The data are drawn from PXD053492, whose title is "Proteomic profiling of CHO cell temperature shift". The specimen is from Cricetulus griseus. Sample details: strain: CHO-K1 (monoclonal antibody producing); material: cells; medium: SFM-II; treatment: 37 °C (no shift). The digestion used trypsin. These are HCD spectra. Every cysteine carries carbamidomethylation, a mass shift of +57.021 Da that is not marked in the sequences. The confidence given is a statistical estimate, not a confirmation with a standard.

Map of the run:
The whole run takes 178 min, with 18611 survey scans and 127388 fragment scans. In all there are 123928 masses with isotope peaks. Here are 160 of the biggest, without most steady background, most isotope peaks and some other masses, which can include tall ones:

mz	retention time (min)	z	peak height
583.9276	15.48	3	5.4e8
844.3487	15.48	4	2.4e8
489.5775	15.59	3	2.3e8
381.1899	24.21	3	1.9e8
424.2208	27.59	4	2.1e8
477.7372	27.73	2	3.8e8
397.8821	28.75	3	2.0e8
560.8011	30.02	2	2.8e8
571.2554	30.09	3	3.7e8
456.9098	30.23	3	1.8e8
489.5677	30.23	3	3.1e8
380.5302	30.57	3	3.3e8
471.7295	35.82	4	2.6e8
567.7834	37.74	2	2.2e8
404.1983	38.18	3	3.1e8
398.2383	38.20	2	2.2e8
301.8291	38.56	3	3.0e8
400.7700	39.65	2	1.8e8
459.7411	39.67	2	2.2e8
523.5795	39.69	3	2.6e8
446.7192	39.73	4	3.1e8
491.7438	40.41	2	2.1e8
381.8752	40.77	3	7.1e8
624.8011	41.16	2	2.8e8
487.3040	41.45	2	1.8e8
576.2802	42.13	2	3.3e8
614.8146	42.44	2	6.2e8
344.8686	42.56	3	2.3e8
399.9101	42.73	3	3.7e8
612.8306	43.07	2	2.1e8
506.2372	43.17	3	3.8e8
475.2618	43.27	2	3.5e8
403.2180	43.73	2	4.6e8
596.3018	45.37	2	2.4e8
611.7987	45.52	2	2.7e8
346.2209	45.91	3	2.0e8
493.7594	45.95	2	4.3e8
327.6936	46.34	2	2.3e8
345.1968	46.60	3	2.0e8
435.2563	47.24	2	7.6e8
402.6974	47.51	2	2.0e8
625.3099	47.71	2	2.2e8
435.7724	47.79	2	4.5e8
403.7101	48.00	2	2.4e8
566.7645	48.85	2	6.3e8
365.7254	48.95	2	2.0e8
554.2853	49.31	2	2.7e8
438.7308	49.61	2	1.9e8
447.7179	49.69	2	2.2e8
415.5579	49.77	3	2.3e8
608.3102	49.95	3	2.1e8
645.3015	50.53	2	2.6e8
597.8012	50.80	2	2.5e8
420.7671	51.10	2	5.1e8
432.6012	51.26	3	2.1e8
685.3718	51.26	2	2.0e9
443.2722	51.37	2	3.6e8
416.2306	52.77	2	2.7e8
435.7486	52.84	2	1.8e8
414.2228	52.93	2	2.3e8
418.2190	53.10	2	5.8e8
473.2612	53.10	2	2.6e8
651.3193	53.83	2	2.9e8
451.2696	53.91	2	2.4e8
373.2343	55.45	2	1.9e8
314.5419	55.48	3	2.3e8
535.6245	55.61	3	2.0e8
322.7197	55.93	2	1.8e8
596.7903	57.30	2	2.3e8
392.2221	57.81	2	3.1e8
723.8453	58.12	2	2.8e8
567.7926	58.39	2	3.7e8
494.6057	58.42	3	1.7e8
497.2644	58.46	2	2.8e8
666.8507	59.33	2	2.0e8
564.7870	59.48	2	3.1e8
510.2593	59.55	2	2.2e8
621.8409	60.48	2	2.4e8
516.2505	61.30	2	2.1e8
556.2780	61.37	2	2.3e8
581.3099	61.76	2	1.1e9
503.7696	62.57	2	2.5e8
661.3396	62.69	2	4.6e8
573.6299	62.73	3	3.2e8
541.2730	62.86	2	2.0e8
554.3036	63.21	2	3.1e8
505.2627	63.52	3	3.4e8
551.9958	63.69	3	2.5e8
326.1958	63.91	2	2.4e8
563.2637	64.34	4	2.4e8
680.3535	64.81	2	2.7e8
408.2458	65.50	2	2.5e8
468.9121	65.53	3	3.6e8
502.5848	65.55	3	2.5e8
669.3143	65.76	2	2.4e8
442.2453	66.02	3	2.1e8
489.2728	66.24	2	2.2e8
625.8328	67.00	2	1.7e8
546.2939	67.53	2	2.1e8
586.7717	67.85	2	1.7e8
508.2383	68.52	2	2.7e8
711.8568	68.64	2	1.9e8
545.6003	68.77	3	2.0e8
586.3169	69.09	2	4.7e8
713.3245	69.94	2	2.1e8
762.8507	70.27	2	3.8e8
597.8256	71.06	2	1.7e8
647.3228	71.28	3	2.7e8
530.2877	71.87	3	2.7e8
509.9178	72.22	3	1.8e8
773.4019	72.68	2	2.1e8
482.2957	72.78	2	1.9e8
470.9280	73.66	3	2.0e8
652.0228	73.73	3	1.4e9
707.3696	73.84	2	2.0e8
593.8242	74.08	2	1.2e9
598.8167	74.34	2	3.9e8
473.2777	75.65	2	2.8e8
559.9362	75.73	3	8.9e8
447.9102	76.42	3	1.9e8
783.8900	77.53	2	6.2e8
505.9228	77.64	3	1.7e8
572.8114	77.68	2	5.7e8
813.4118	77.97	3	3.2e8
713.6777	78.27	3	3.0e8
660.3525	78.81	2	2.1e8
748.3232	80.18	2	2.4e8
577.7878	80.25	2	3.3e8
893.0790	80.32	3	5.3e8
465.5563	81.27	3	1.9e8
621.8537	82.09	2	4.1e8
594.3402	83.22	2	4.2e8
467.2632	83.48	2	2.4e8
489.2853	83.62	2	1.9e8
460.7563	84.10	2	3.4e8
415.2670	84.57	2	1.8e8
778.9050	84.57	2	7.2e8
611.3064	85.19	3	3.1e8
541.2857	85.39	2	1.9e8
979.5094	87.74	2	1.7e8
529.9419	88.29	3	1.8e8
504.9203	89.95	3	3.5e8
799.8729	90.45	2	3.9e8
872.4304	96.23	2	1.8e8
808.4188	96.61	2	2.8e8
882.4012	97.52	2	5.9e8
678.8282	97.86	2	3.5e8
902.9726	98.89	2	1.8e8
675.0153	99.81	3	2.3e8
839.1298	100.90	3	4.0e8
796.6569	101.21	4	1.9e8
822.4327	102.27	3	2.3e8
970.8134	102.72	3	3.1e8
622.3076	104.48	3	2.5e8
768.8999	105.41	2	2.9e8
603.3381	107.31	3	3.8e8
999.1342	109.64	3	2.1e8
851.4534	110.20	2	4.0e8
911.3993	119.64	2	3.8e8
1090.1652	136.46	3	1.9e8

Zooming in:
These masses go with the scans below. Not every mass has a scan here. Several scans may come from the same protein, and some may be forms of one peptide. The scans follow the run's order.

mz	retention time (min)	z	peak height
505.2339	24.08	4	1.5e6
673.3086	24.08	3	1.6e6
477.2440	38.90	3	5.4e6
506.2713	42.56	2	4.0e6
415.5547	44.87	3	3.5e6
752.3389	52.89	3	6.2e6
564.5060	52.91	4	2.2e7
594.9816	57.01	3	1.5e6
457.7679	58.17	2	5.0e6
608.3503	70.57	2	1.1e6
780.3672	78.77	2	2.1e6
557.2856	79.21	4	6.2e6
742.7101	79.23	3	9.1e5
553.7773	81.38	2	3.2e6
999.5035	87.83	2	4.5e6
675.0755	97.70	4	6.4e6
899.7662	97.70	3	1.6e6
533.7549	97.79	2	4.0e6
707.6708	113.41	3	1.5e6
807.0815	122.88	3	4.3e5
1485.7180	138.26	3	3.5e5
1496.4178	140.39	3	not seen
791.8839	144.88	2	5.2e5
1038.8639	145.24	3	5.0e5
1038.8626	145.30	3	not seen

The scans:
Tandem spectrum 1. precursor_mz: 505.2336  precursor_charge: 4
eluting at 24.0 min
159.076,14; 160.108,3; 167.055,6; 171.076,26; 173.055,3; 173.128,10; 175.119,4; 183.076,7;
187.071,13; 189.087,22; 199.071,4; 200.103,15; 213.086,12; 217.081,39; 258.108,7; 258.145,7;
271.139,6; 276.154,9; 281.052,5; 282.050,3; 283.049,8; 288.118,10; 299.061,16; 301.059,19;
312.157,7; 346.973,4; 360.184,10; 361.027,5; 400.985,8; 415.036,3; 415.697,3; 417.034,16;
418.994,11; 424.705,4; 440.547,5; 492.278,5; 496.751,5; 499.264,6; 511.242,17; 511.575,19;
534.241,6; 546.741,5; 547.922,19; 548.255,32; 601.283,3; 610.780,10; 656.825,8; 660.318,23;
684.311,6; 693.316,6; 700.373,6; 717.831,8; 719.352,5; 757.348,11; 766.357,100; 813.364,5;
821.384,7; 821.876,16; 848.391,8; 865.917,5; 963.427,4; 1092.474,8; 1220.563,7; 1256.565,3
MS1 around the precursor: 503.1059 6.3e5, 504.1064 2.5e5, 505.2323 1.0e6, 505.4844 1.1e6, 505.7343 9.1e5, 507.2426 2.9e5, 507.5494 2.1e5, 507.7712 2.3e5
Peaks accounted for:
276.15: y2 +EK
534.24: y4 +EE
719.35: y6 +GK
360.18: y6^2
848.39: y7 +E
424.71: y7^2
963.43: y8 +D
1092.47: y9 +E
546.74: y9^2
1220.56: y10 +K
610.78: y10^2
660.32: y11^2 +V
440.55: y11^3
717.83: y12^2 +D
766.36: y13^2 +P
511.24: y13^3
865.92: y15^2 +AQ
601.28: y16^3 +A
217.08: b2 +TD
288.12: b3 +A
258.15: y2-H2O
415.70: y7-H2O^2
757.35: y13-H2O^2
821.38: y14-H2O^2
821.88: y14-NH3^2
199.07: b2-H2O
189.09: a2
159.08: int(DA-CO)
187.07: int(DA)
200.10: int(AQ)
213.09: int(PD)
258.11: int(DAA)
271.14: int(AAQ)
312.16: int(PDV)
511.58: y13^3 iso1
Putative peptide: TDAAQPDVKEDEGKEEEK
Conf.: very strong, 99%
From: Calnexin (H671_7g18220, A0A061I3K8)

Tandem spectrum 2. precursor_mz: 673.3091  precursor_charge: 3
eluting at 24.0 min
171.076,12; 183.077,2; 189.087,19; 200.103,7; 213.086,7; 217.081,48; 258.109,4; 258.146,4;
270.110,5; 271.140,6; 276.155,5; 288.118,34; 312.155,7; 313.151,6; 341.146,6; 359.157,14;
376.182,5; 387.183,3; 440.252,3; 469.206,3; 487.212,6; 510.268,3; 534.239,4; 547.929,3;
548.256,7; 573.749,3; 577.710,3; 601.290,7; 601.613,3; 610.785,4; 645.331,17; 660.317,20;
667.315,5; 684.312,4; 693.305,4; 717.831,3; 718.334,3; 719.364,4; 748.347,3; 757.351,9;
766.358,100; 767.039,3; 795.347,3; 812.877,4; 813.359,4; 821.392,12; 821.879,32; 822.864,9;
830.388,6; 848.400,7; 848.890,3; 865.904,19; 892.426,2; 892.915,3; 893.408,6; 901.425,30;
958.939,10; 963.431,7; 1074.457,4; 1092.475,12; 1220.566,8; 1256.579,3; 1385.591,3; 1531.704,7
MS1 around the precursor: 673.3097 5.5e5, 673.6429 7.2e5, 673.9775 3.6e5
The same neutral mass as scan 1, at another charge and at about the same time. The peaks in common include scan 1's y9, y10, y10^2, y11^2, y12^2, y13^2, y15^2 and y16^3.
Peaks accounted for:
276.16: y2 +EK
534.24: y4 +EE
719.36: y6 +GK
848.40: y7 +E
963.43: y8 +D
1092.48: y9 +E
1220.57: y10 +K
610.79: y10^2
660.32: y11^2 +V
717.83: y12^2 +D
1531.70: y13 +P
766.36: y13^2
830.39: y14^2 +Q
865.90: y15^2 +A
901.43: y16^2 +A
601.29: y16^3
958.94: y17^2 +D
217.08: b2 +TD
288.12: b3 +A
359.16: b4 +A
487.21: b5 +Q
258.15: y2-H2O
387.18: y3-H2O
1074.46: y9-H2O
757.35: y13-H2O^2
821.39: y14-H2O^2
821.88: y14-NH3^2
892.43: y16-H2O^2
892.92: y16-NH3^2
270.11: b3-H2O
341.15: b4-H2O
469.21: b5-H2O
189.09: a2
667.32: parent-H2O^3
200.10: int(AQ)
213.09: int(PD)
258.11: int(DAA)
271.14: int(AAQ)
312.16: int(PDV)
440.25: int(PDVK)
718.33: y12^2 iso1
Putative peptide: TDAAQPDVKEDEGKEEEK
Conf.: very strong, 99%
From: Calnexin (H671_7g18220, A0A061I3K8)

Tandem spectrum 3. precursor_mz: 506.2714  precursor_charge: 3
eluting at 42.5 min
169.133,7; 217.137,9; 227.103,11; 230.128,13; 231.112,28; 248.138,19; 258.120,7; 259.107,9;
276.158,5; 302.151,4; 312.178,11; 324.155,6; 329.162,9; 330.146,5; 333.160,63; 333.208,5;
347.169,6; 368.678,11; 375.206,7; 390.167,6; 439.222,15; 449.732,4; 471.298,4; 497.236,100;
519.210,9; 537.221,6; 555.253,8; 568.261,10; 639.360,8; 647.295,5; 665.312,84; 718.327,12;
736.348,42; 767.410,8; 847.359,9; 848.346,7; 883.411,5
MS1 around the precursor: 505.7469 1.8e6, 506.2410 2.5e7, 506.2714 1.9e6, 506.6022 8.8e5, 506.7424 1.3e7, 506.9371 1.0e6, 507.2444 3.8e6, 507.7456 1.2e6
Peaks accounted for: nothing assigned
Putative peptide: unassigned
Part of the spectrum fits: QFAPEYEK [z=2] - b3 347.17, y3 439.22, y4 568.26, y5 665.31, y6 736.35

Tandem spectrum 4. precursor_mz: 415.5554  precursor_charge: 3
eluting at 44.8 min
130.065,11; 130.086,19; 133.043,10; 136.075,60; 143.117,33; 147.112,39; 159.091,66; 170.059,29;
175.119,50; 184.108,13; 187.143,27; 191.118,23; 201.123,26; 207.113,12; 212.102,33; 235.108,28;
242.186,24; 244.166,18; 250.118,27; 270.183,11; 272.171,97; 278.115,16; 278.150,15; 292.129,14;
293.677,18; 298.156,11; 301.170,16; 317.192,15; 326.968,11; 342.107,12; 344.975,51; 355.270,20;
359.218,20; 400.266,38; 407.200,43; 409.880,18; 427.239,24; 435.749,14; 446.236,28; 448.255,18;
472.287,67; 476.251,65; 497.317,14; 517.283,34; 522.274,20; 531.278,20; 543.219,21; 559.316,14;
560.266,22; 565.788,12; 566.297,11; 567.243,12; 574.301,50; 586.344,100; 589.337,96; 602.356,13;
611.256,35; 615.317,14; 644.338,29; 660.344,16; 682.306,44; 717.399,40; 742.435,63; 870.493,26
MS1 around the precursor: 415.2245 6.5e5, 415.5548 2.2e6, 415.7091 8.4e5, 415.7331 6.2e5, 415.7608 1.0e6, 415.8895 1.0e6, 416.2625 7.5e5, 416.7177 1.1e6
Peaks accounted for:
175.12: y1 +R
272.17: y2 +P
400.27: y3 +K
586.34: y4 +W
293.68: y4^2
742.44: y6 +GV
870.49: y7 +Q
435.75: y7^2
517.28: y8^2 +Y
574.30: y9^2 +N
212.10: b2 +PN
427.24: y7-NH3^2
565.79: y9-NH3^2
543.22: b5-NH3
184.11: a2
409.88: parent-NH3^3
136.08: imm(Y)
159.09: imm(W)
Putative peptide: PNYQGVWKPR
Conf.: very strong, 99%
From: Calnexin (H671_7g18220, A0A061I3K8)

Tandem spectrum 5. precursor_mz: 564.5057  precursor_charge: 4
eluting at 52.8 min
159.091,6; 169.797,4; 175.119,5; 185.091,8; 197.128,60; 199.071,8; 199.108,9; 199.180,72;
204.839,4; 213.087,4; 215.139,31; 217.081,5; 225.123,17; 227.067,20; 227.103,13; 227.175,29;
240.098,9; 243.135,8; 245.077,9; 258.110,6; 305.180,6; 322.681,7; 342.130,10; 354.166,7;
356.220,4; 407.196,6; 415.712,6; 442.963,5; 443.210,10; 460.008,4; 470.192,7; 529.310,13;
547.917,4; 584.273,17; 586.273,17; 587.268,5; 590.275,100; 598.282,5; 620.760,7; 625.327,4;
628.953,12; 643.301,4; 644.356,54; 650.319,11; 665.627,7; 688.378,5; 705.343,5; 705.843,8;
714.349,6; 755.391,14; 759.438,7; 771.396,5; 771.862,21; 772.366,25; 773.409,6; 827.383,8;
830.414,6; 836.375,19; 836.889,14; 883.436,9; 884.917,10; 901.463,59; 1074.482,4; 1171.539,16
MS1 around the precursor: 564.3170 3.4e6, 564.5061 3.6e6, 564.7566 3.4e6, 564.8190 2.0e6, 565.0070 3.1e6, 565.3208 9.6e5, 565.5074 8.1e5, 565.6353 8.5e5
Peaks accounted for:
529.31: y4
830.41: y6 +WD
415.71: y6^2
1074.48: y8 +ED
1171.54: y9 +P
586.27: y9^2
650.32: y10^2 +K
714.35: y11^2 +Q
771.86: y12^2 +D
836.38: y13^2 +E
884.92: y14^2 +P
590.28: y14^3
243.14: b2 +EI
407.20: y6-NH3^2
705.34: y11-H2O^2
705.84: y11-NH3^2
827.38: y13-H2O^2
225.12: b2-H2O
354.17: b3-H2O
215.14: a2
342.13: int(EDP)
470.19: int(PEDQ)
598.28: int(PEDQK)
159.09: imm(W)
772.37: y12^2 iso1
Putative peptide: EIEDPEDQKPEDWDERPK
Conf.: very strong, 99%
From: Calnexin (H671_7g18220, A0A061I3K8)

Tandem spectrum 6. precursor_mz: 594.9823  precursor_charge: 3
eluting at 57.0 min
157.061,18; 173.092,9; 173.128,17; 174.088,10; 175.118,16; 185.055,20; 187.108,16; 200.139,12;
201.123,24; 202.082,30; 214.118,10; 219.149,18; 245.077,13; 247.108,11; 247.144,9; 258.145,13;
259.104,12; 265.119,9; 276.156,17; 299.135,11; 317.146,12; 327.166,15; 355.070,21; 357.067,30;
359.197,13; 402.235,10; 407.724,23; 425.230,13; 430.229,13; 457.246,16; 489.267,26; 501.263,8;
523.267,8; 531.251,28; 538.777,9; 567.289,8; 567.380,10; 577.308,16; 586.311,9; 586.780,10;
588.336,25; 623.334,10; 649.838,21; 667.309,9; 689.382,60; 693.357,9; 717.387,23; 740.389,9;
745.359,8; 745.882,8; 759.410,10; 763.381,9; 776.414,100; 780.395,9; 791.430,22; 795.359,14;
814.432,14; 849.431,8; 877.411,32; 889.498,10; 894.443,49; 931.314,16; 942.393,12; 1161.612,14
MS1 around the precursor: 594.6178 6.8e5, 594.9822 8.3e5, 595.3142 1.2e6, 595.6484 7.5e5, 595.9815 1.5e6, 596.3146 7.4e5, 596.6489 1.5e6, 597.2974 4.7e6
Peaks accounted for:
276.16: y2 +EK
489.27: y4 +NV
588.34: y5 +V
689.38: y6 +T
776.41: y7 +S
889.50: y8 +I
1161.61: y11 +SAN
649.84: y12^2 +H
791.43: y15^2 +GLI
202.08: b2 +SN
259.10: b3 +G
780.40: b8
894.44: b9 +N
258.15: y2-H2O
185.06: b2-NH3
877.41: b9-NH3
538.78: b11-H2O^2
745.88: b15-NH3^2
174.09: a2
173.13: int(IS-CO)
201.12: int(IS)
214.12: int(VN)
Putative peptide: SNGLIHSANISTVNVEK
Conf.: very strong, 99%
From: Kinesin-like protein KIF2C (KIF2C, P70096)

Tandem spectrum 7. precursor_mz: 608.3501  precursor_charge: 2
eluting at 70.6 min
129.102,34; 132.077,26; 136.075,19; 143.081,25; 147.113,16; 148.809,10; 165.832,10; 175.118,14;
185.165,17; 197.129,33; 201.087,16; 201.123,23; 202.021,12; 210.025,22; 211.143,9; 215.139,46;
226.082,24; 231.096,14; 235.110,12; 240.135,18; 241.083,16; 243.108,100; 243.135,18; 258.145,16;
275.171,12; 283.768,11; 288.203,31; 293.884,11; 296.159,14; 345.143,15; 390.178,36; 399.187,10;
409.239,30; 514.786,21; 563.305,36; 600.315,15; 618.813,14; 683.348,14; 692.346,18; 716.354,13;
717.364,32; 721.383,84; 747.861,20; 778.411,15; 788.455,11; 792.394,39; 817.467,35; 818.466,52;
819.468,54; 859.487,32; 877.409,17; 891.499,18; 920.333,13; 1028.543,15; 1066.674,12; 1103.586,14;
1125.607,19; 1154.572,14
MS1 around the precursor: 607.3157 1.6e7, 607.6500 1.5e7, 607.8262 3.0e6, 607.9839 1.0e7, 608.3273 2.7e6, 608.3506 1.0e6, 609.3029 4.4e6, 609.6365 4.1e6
Peaks accounted for: nothing assigned
Putative peptide: unassigned

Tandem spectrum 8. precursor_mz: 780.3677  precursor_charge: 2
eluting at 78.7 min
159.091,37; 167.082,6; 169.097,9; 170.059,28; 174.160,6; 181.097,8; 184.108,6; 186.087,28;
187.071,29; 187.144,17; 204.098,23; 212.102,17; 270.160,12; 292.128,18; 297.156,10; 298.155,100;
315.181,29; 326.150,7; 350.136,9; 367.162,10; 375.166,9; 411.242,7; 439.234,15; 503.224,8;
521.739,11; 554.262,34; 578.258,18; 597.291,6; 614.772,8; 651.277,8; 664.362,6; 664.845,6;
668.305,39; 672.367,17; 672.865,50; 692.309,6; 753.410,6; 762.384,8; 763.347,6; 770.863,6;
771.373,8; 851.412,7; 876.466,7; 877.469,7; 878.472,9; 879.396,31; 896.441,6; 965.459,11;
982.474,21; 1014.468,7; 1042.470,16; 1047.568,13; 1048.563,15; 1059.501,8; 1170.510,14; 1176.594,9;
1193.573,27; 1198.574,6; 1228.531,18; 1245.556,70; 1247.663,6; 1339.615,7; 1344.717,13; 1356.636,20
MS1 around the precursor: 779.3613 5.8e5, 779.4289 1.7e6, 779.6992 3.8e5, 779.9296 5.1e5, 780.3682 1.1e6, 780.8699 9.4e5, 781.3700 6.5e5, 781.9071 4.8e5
Peaks accounted for:
204.10: y2 +QG
367.16: y3 +Y
578.26: y5 +PN
692.31: y6 +N
1245.56: y11
315.18: b2 +WK
753.41: b6
982.47: b8 +DN
1193.57: b10 +PN
597.29: b10^2
1356.64: b11 +Y
186.09: y2-H2O
187.07: y2-NH3
350.14: y3-NH3
1228.53: y11-NH3
298.16: b2-NH3
851.41: b7-NH3
965.46: b8-NH3
1339.62: b11-NH3
771.37: parent-H2O^2
184.11: int(NP-CO)
212.10: int(NP)
292.13: int(YQ)
375.17: int(PNY)
439.23: int(PPMI)
503.22: int(PNYQ)
554.26: int(PPMID)
668.31: int(PPMIDN)
159.09: imm(W)
Putative peptide: WKPPMIDNPNYQG
Conf.: very strong, 99%
From: Calnexin (H671_7g18220, A0A061I3K8)

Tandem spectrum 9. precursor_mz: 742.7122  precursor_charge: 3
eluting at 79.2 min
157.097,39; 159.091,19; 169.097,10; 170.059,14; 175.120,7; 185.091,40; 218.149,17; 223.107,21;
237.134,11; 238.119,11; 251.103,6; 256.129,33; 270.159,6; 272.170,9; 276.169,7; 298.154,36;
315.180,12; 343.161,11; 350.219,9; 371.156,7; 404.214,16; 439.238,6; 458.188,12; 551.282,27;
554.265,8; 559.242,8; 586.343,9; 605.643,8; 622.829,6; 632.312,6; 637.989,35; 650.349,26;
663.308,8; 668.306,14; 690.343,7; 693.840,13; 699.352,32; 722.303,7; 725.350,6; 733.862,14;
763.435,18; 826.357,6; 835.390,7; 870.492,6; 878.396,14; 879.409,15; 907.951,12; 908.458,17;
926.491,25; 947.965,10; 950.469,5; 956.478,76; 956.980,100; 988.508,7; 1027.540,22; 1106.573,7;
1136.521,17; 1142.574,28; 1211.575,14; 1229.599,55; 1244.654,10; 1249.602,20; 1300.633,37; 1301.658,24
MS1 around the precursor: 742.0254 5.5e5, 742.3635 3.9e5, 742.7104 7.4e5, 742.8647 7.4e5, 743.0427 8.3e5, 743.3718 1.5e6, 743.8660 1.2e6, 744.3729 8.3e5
Compared with scan 8, this peptide measures about 666.39 Da heavier. Recurring here: scan 8's b2. Moved by the same mass: scan 8's y2 to 870.49 (y7 here), y5 to 1244.65 (y10 here).
Peaks accounted for:
175.12: y1 +R
272.17: y2 +P
586.34: y4 +WK
870.49: y7 +QGV
1244.65: y10 +PNY
622.83: y10^2
907.95: y15^2
956.48: y16^2 +P
637.99: y16^3
315.18: b2 +WK
947.97: y16-NH3^2
298.15: b2-NH3
159.09: imm(W)
908.46: y15^2 iso1
956.98: y16^2 iso1
Putative peptide: WKPPMIDNPNYQGVWKPR
Conf.: strong, 90%
From: Calnexin (H671_7g18220, A0A061I3K8)
Looks chimeric with: SPASDTYIVFGEAK [z=2] - b2 185.09, y2 218.15, b3 256.13, b4 343.16, y4 404.21, b5 458.19, y5 551.28, y6 650.35, y7 763.44, y8 926.49, y9 1027.54, y10 1142.57, y11 1229.60, y12 1300.63

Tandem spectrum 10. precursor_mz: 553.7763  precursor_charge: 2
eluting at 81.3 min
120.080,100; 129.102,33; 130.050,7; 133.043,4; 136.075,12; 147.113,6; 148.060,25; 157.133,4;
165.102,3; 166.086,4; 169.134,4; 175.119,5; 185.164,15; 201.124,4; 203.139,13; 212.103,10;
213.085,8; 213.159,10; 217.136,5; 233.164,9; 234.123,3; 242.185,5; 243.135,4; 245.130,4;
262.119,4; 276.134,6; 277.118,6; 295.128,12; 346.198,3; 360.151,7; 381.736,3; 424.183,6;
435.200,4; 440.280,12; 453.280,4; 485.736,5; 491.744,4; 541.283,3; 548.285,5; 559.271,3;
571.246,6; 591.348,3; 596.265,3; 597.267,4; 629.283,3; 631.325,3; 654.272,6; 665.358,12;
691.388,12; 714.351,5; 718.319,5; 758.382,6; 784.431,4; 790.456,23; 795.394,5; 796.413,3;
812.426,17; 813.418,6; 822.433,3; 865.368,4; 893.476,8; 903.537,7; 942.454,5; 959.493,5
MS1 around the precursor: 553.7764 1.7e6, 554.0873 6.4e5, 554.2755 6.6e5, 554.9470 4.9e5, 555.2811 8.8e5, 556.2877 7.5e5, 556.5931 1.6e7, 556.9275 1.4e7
Peaks accounted for:
148.06: y1 +E
295.13: y2 +F
654.27: y5 +PDF
865.37: y7 +PN
242.19: b2 +KI
453.28: b4 +PN
665.36: b6 +PD
812.43: b7 +F
959.49: b8 +F
130.05: y1-H2O
277.12: y2-H2O
424.18: y3-H2O
795.39: b7-NH3
784.43: a7
212.10: int(PN)
213.09: int(PD)
360.15: int(PDF)
571.25: int(PNPDF)
718.32: int(PNPDFF)
120.08: imm(F)
Putative peptide: KIPNPDFFE
Conf.: very strong, 98%
From: Calnexin (H671_7g18220, A0A061I3K8)

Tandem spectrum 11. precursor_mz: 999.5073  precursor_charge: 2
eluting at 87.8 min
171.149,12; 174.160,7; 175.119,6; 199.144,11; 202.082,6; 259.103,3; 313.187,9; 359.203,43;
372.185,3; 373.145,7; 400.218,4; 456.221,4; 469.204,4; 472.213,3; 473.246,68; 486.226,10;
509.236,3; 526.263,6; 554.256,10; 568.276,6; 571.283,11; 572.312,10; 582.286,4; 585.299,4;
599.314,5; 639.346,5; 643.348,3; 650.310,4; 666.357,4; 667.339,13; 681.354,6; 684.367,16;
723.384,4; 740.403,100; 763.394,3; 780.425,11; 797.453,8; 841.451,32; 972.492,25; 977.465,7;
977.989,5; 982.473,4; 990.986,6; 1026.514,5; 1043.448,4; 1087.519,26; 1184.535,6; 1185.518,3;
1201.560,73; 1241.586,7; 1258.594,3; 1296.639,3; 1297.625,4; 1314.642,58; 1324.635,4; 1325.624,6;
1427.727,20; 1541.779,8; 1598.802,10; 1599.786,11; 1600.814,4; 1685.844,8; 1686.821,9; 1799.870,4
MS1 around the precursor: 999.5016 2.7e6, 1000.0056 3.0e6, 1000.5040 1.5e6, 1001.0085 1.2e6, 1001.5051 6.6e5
Peaks accounted for:
175.12: y1 +R
359.20: y3 +PS
473.25: y4 +N
572.31: y5 +V
643.35: y6 +A
740.40: y7 +P
841.45: y8 +T
972.49: y9 +M
1087.52: y10 +D
1201.56: y11 +N
1314.64: y12 +L
1427.73: y13 +L
1541.78: y14 +N
1598.80: y15 +G
1799.87: y17 +NS
199.14: b2 +VV
313.19: b3 +N
400.22: b4 +S
571.28: b6 +GN
684.37: b7 +L
797.45: b8 +L
1026.51: b10 +ND
456.22: y4-NH3
723.38: y7-NH3
1184.54: y11-NH3
1296.64: y12-H2O
1297.63: y12-NH3
554.26: b6-NH3
666.36: b7-H2O
667.34: b7-NH3
780.43: b8-NH3
1241.59: b12-NH3
171.15: a2
990.99: parent-NH3^2
202.08: int(NS)
259.10: int(NSG)
372.19: int(SGNL)
373.15: int(NSGN)
Putative peptide: VVNSGNLLNDMTPAVNPSR
Conf.: very strong, 99%
From: Calnexin (H671_7g18220, A0A061I3K8)

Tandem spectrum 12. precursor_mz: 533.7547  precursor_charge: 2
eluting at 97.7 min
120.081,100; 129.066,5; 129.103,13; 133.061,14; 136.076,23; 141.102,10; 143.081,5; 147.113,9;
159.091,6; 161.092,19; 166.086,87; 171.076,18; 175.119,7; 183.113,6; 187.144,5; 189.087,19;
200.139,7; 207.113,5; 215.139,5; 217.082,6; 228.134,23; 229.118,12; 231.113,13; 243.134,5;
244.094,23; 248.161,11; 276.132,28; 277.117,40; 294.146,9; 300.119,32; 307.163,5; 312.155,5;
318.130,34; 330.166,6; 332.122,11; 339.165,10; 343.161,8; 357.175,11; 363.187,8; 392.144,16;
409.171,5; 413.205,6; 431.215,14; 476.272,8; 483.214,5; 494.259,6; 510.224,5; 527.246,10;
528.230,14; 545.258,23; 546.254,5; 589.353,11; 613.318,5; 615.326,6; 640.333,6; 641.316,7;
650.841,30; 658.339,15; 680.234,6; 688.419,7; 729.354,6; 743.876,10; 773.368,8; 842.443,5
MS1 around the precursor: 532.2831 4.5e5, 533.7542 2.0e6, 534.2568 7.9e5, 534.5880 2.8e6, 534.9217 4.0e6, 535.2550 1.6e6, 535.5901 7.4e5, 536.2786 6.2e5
Peaks accounted for:
166.09: y1 +F
294.15: y2 +Q
409.17: y3 +D
189.09: b2 +TS
318.13: b3 +E
431.22: b4 +L
545.26: b5 +N
658.34: b6 +L
773.37: b7 +D
276.13: y2-H2O
277.12: y2-NH3
392.14: y3-NH3
171.08: b2-H2O
300.12: b3-H2O
413.21: b4-H2O
527.25: b5-H2O
528.23: b5-NH3
640.33: b6-H2O
641.32: b6-NH3
161.09: a2
200.14: int(LN-CO)
215.14: int(EL-CO)
217.08: int(SE)
228.13: int(LN)
229.12: int(LD)
243.13: int(EL)
244.09: int(DQ)
312.16: int(SEL-H2O)
330.17: int(SEL)
339.17: int(ELN-H2O)
343.16: int(NLD)
357.18: int(ELN)
120.08: imm(F)
Putative peptide: TSELNLDQF
Conf.: very strong, 99%
From: Calnexin (H671_7g18220, A0A061I3K8)

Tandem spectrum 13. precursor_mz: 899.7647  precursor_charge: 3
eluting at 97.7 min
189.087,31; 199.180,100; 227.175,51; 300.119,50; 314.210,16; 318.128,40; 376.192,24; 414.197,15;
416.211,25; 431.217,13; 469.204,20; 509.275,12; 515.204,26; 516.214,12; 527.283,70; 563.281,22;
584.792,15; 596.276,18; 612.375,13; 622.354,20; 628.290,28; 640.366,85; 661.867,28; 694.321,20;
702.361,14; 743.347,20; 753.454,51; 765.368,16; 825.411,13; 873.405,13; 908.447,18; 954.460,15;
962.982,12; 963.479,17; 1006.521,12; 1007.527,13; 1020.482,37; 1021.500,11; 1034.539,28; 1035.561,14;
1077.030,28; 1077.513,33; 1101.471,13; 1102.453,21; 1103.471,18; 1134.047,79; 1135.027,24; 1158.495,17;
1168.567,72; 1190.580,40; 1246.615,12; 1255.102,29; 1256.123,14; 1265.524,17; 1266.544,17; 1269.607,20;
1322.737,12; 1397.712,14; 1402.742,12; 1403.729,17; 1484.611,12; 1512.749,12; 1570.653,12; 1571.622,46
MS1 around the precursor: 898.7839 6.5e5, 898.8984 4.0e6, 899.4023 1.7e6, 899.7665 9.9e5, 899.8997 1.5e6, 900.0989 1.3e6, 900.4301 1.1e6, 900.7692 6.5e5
Relative to scan 12, the neutral mass is about 1630.78 Da heavier. Recurring here: that scan's b2, b3 and b4.
Peaks accounted for:
416.21: y4
563.28: y5 +F
694.32: y6 +M
908.45: y8 +TI
1168.57: y10 +PY
584.79: y10^2
1269.61: y11 +T
1397.71: y12 +K
1512.75: y13 +D
825.41: y14^2 +H
962.98: y16^2 +QF
1020.48: y17^2 +D
1077.03: y18^2 +L
1134.05: y19^2 +N
1190.58: y20^2 +L
1255.10: y21^2 +E
189.09: b2 +TS
318.13: b3 +E
431.22: b4 +L
765.37: b13^2
954.46: y16-NH3^2
1246.62: y21-NH3^2
300.12: b3-H2O
963.48: y16^2 iso1
Putative peptide: TSELNLDQFHDKTPYTIMFGPDK
Conf.: very strong, 99%
From: Calnexin (H671_7g18220, A0A061I3K8)

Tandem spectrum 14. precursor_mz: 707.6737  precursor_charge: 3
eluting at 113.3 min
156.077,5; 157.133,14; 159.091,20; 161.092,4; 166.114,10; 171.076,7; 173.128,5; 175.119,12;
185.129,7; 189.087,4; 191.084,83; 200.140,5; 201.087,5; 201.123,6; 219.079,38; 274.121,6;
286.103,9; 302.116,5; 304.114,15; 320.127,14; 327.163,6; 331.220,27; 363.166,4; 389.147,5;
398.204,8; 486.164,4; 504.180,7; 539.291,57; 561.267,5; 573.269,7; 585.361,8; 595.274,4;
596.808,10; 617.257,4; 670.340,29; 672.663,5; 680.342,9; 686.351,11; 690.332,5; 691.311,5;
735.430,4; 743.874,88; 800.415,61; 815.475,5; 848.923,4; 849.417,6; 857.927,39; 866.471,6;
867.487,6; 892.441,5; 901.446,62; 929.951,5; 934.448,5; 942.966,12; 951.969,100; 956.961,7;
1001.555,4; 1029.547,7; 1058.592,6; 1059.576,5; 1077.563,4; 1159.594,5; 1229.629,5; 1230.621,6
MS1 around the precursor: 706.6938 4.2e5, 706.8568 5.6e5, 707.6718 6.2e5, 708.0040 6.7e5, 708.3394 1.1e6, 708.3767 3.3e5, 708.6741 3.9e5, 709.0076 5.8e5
Peaks accounted for:
175.12: y1 +R
331.22: y2 +R
166.11: y2^2
539.29: y9^2
596.81: y10^2 +D
670.34: y11^2 +F
743.87: y12^2 +F
800.42: y13^2 +I
857.93: y14^2 +D
901.45: y15^2 +S
951.97: y16^2 +T
219.08: b2 +SM
320.13: b3 +T
573.27: y5-NH3
686.35: y6-NH3
1059.58: y9-H2O
848.92: y14-H2O^2
849.42: y14-NH3^2
892.44: y15-H2O^2
942.97: y16-H2O^2
302.12: b3-H2O
389.15: b4-H2O
504.18: b5-H2O
617.26: b6-H2O
191.08: a2
161.09: int(TS-CO)
171.08: int(TS-H2O)
173.13: int(IS-CO)
189.09: int(TS)
201.12: int(IS)
286.10: int(TSD-H2O)
304.11: int(TSD)
Putative peptide: SMTSDIFFDNFIISGDRR
Conf.: very strong, 99%
From: Calnexin (H671_7g18220, A0A061I3K8)

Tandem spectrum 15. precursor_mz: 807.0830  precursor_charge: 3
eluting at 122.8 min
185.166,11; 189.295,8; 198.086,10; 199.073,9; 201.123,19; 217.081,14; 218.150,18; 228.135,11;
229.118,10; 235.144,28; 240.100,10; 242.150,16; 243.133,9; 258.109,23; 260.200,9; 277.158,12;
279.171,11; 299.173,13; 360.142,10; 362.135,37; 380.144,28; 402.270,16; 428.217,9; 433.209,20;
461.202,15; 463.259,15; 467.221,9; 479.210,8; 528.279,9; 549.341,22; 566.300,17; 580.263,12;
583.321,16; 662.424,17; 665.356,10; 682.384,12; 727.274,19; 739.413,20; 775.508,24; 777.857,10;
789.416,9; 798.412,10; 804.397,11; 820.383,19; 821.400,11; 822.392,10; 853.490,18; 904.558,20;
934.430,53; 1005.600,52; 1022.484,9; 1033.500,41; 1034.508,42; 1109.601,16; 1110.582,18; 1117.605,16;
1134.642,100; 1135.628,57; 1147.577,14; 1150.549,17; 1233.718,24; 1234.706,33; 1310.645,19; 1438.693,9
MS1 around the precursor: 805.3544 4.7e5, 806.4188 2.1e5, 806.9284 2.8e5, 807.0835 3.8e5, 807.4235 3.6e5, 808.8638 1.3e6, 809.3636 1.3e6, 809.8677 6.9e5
Peaks accounted for:
260.20: y2 +IK
820.38: y7
934.43: y8 +N
1033.50: y9 +V
1438.69: y12 +EYL
583.32: b5
682.38: b6 +V
739.41: b7 +G
1109.60: b10 +LQE
240.10: b2-NH3
467.22: b4-NH3
566.30: b5-NH3
665.36: b6-NH3
1034.51: y9 iso1
Putative peptide: QQVQVVGLQEYLVNCADDVIK at M+1
Conf.: strong, 90%
From: Kinesin-like protein KIF2C (KIF2C, P70096)

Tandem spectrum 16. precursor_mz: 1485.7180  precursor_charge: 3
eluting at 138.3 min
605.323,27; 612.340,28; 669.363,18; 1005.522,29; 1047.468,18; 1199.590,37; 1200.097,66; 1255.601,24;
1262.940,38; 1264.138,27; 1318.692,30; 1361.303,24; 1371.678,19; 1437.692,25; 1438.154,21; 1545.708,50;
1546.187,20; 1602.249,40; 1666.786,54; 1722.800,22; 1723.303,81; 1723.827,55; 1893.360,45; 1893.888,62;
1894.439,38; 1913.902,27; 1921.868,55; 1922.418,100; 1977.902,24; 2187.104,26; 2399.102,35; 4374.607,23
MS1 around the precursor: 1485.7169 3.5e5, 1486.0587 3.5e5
Peaks accounted for:
605.32: y5
1005.52: y9
1318.69: y12 +NKA
1199.59: y21^2
1264.14: y22^2 +Q(deam)
1437.69: y25^2 +MTD
1545.71: y27^2 +SE
1602.25: y28^2 +L
1666.79: y29^2 +E
1723.30: y30^2 +L
1893.36: y33^2 +PGW
1921.87: y34^2 +G
612.34: b5
669.36: b6 +G
1255.60: y22-NH3^2
1200.10: y21^2 iso1
Putative peptide: EIIQQGPGWLELSEMTDQ(deam)PDYDLETFVNKAESALTQQTK at M+1
Conf.: strong, 85%
From: Kinesin-like protein KIF2C (KIF2C, P70096)

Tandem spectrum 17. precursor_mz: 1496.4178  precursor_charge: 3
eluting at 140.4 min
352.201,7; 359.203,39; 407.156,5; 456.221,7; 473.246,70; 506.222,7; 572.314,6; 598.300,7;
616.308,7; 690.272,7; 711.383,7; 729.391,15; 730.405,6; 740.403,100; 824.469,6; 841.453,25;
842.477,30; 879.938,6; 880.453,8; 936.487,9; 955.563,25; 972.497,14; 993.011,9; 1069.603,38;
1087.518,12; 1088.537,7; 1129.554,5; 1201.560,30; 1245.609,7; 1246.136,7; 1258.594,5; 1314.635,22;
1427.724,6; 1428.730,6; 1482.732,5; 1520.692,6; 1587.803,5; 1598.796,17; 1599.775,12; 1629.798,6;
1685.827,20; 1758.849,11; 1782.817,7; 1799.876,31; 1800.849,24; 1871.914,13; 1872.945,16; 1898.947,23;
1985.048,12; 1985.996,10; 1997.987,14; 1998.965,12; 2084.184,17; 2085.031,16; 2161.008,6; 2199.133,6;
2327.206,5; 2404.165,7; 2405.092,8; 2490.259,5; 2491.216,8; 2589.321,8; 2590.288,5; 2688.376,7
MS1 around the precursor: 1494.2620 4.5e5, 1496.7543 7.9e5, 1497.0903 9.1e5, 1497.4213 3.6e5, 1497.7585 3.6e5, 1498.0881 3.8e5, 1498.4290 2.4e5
Against scan 11, this peptide measures about 2489.23 Da heavier. Recurring here: scan 11's y8, y9, y10, y11, y12, y13, y15 and y17. Moved by the same mass: scan 11's b2 to 2688.38 (b23 here).
Peaks accounted for:
359.20: y3 +PSR
473.25: y4 +N
572.31: y5 +V
740.40: y7 +PA
841.45: y8 +T
972.50: y9 +M
1087.52: y10 +D
1201.56: y11 +N
1314.64: y12 +L
1427.72: y13 +L
1598.80: y15 +GN
1685.83: y16 +S
1799.88: y17 +N
1898.95: y18 +V
1997.99: y19 +V
2404.17: y22 +DQY
352.20: b3 +THL
616.31: b5 +YT
729.39: b6 +L
842.48: b7 +I
955.56: b8 +L
1069.60: b9 +N
1482.73: b13
1629.80: b14 +F
1758.85: b15 +E
879.94: b15^2
936.49: b16^2 +I
1985.05: b17 +L
993.01: b17^2
2199.13: b19 +VD
2327.21: b20 +Q
2490.26: b21 +Y
1245.61: b21^2
2589.32: b22 +V
2688.38: b23 +V
456.22: y4-NH3
1782.82: y17-NH3
598.30: b5-H2O
711.38: b6-H2O
824.47: b7-H2O
407.16: int(DQY)
506.22: int(VDQY)
690.27: int(PDNSFE)
1428.73: y13 iso1
Putative peptide: THLYTLILNPDNSFEILVDQYVVNSGNLLNDMTPAVNPSR
Conf.: very strong, 99%
From: Calnexin (H671_7g18220, A0A061I3K8)

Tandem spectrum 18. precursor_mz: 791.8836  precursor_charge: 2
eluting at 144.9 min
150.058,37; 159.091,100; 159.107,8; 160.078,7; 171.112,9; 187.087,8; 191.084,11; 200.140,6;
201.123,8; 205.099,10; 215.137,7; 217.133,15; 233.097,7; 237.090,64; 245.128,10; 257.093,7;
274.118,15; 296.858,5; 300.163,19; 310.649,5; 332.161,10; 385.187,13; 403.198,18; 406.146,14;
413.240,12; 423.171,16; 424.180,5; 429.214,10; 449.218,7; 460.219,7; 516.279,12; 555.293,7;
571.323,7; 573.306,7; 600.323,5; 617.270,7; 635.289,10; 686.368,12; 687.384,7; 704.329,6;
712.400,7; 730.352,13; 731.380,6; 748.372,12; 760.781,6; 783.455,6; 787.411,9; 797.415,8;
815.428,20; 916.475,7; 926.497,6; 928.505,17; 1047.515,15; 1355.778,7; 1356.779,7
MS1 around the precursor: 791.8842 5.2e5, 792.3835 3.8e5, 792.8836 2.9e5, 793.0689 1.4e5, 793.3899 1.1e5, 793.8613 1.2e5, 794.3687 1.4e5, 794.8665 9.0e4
Peaks accounted for:
150.06: y1 +M
237.09: y2 +S
423.17: y3 +W
233.10: b2 +MT
635.29: b6
748.37: b7 +I
1047.52: b10 +GLE
617.27: b6-H2O
730.35: b7-H2O
205.10: a2
171.11: int(IG)
217.13: int(PF-CO)
245.13: int(PF)
274.12: int(WS)
332.16: int(PFS)
403.20: int(PFSA)
413.24: int(IGLE)
429.21: int(ELW)
516.28: int(PFSAI)
573.31: int(PFSAIG)
159.09: imm(W)
Putative peptide: MTPFSAIGLELWSM
Conf.: very strong, 99%
From: Calnexin (H671_7g18220, A0A061I3K8)

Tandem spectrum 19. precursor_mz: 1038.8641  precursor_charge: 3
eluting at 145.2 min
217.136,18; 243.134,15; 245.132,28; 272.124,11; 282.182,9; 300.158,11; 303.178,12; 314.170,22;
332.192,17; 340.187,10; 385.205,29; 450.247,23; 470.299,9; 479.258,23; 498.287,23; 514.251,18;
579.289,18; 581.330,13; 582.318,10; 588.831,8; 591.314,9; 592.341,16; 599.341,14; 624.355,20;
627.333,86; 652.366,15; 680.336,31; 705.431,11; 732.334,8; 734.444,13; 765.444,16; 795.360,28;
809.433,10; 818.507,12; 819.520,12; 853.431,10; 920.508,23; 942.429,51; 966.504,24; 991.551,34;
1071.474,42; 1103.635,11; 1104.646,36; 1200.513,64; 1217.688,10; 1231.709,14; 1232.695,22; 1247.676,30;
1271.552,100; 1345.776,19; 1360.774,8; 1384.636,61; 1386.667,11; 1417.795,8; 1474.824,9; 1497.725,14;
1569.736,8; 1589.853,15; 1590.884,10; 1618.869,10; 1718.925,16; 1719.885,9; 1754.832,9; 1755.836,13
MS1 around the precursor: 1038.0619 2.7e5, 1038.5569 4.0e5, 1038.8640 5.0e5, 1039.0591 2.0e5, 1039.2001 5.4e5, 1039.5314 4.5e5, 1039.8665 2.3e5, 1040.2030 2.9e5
Peaks accounted for:
303.18: y2 +QR
450.25: y3 +F
579.29: y4 +E
680.34: y5 +T
795.36: y6 +D
942.43: y7 +F
1071.47: y8 +E
1200.51: y9 +E
1271.55: y10 +A
1384.64: y11 +L
1497.73: y12 +I
1754.83: y15 +GEA
314.17: b3 +LAE
385.21: b4 +A
498.29: b5 +L
627.33: b6 +E
853.43: b8 +PE
966.50: b9 +L
1247.68: b12 +PLA
1360.77: b13 +L
1417.80: b14 +G
470.30: a5
599.34: a6
243.13: int(LE)
272.12: int(AEA)
282.18: int(PLA)
300.16: int(LGE)
340.19: int(LEP)
581.33: int(PLALGE)
1755.84: y15 iso1
Putative peptide: LAEALEPELPLALGEAILAEEFDTEFQR
Conf.: very strong, 99%
From: Selenoprotein O (Selenoo, A0A9J7FA68)
Looks chimeric with: MLLEDELQDAVLLLFANK [z=2] - b2 245.13, y3 332.19, y4 479.26, y5 592.34, y6 705.43, y7 818.51, y11 1231.71

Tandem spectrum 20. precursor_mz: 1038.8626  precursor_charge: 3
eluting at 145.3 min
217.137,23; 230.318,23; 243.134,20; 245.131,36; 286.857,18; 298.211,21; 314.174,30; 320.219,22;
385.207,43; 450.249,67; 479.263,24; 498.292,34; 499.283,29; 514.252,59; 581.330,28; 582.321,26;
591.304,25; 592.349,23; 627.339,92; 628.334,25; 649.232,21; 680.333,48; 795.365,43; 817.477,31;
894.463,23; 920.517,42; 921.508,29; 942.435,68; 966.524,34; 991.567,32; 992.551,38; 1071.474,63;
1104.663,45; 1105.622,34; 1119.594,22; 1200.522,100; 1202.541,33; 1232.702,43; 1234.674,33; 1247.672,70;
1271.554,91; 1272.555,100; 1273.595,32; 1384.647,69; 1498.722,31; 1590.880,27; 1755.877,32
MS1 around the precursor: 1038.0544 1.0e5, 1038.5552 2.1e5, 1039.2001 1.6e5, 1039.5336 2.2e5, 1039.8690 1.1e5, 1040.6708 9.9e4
The same precursor as scan 19 and at about the same time. Shared peaks include that scan's y3, y5, y6, y7, y8, y9, y10 and y11.
Peaks accounted for:
450.25: y3 +FQR
680.33: y5 +TE
795.37: y6 +D
942.44: y7 +F
1071.47: y8 +E
1200.52: y9 +E
1271.55: y10 +A
1384.65: y11 +L
314.17: b3 +LAE
385.21: b4 +A
498.29: b5 +L
627.34: b6 +E
966.52: b9 +PEL
1247.67: b12 +PLA
243.13: int(LE)
298.21: int(LAL)
581.33: int(PLALGE)
1272.56: y10 iso1
Putative peptide: LAEALEPELPLALGEAILAEEFDTEFQR
Conf.: very strong, 99%
From: Selenoprotein O (Selenoo, A0A9J7FA68)

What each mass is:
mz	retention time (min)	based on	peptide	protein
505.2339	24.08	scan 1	TDAAQPDVKEDEGKEEEK	Calnexin (A0A061I3K8)
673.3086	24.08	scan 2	TDAAQPDVKEDEGKEEEK	Calnexin (A0A061I3K8)
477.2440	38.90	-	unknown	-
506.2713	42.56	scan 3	unknown	-
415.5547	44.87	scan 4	PNYQGVWKPR	Calnexin (A0A061I3K8)
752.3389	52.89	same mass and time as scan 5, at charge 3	EIEDPEDQKPEDWDERPK	Calnexin (A0A061I3K8)
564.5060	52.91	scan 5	EIEDPEDQKPEDWDERPK	Calnexin (A0A061I3K8)
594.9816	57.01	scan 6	SNGLIHSANISTVNVEK	KIF2C
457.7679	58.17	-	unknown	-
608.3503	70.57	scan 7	unknown	-
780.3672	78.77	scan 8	WKPPMIDNPNYQG	Calnexin (A0A061I3K8)
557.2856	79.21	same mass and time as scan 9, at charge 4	WKPPMIDNPNYQGVWKPR	Calnexin (A0A061I3K8)
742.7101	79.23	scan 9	WKPPMIDNPNYQGVWKPR	Calnexin (A0A061I3K8)
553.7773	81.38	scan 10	KIPNPDFFE	Calnexin (A0A061I3K8)
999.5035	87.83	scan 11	VVNSGNLLNDMTPAVNPSR	Calnexin (A0A061I3K8)
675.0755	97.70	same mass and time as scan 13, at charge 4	TSELNLDQFHDKTPYTIMFGPDK	Calnexin (A0A061I3K8)
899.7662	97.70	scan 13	TSELNLDQFHDKTPYTIMFGPDK	Calnexin (A0A061I3K8)
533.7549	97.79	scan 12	TSELNLDQF	Calnexin (A0A061I3K8)
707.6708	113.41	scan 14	SMTSDIFFDNFIISGDRR	Calnexin (A0A061I3K8)
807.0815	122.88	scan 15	QQVQVVGLQEYLVNCADDVIK at M+1	KIF2C
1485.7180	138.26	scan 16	EIIQQGPGWLELSEMTDQ(deam)PDYDLETFVNKAESALTQQTK at M+1	KIF2C
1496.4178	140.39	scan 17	THLYTLILNPDNSFEILVDQYVVNSGNLLNDMTPAVNPSR	Calnexin (A0A061I3K8)
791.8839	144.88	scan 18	MTPFSAIGLELWSM	Calnexin (A0A061I3K8)
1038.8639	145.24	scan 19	LAEALEPELPLALGEAILAEEFDTEFQR	Selenoo
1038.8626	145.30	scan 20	LAEALEPELPLALGEAILAEEFDTEFQR	Selenoo

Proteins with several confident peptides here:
- Scans 1, 2, 4, 5, 8, 9, 10, 11, 12, 13, 14, 17 and 18: 12 peptides of Calnexin (H671_7g18220, A0A061I3K8). These scans cover residues 172-194, 236-293, 384-410, 417-446 and 518-535 of its 1479 residues.
- Scans 6, 15 and 16: 3 peptides of Kinesin-like protein KIF2C (KIF2C, P70096). These scans cover residues 19-35, 421-441 and 647-685 of its 718 residues.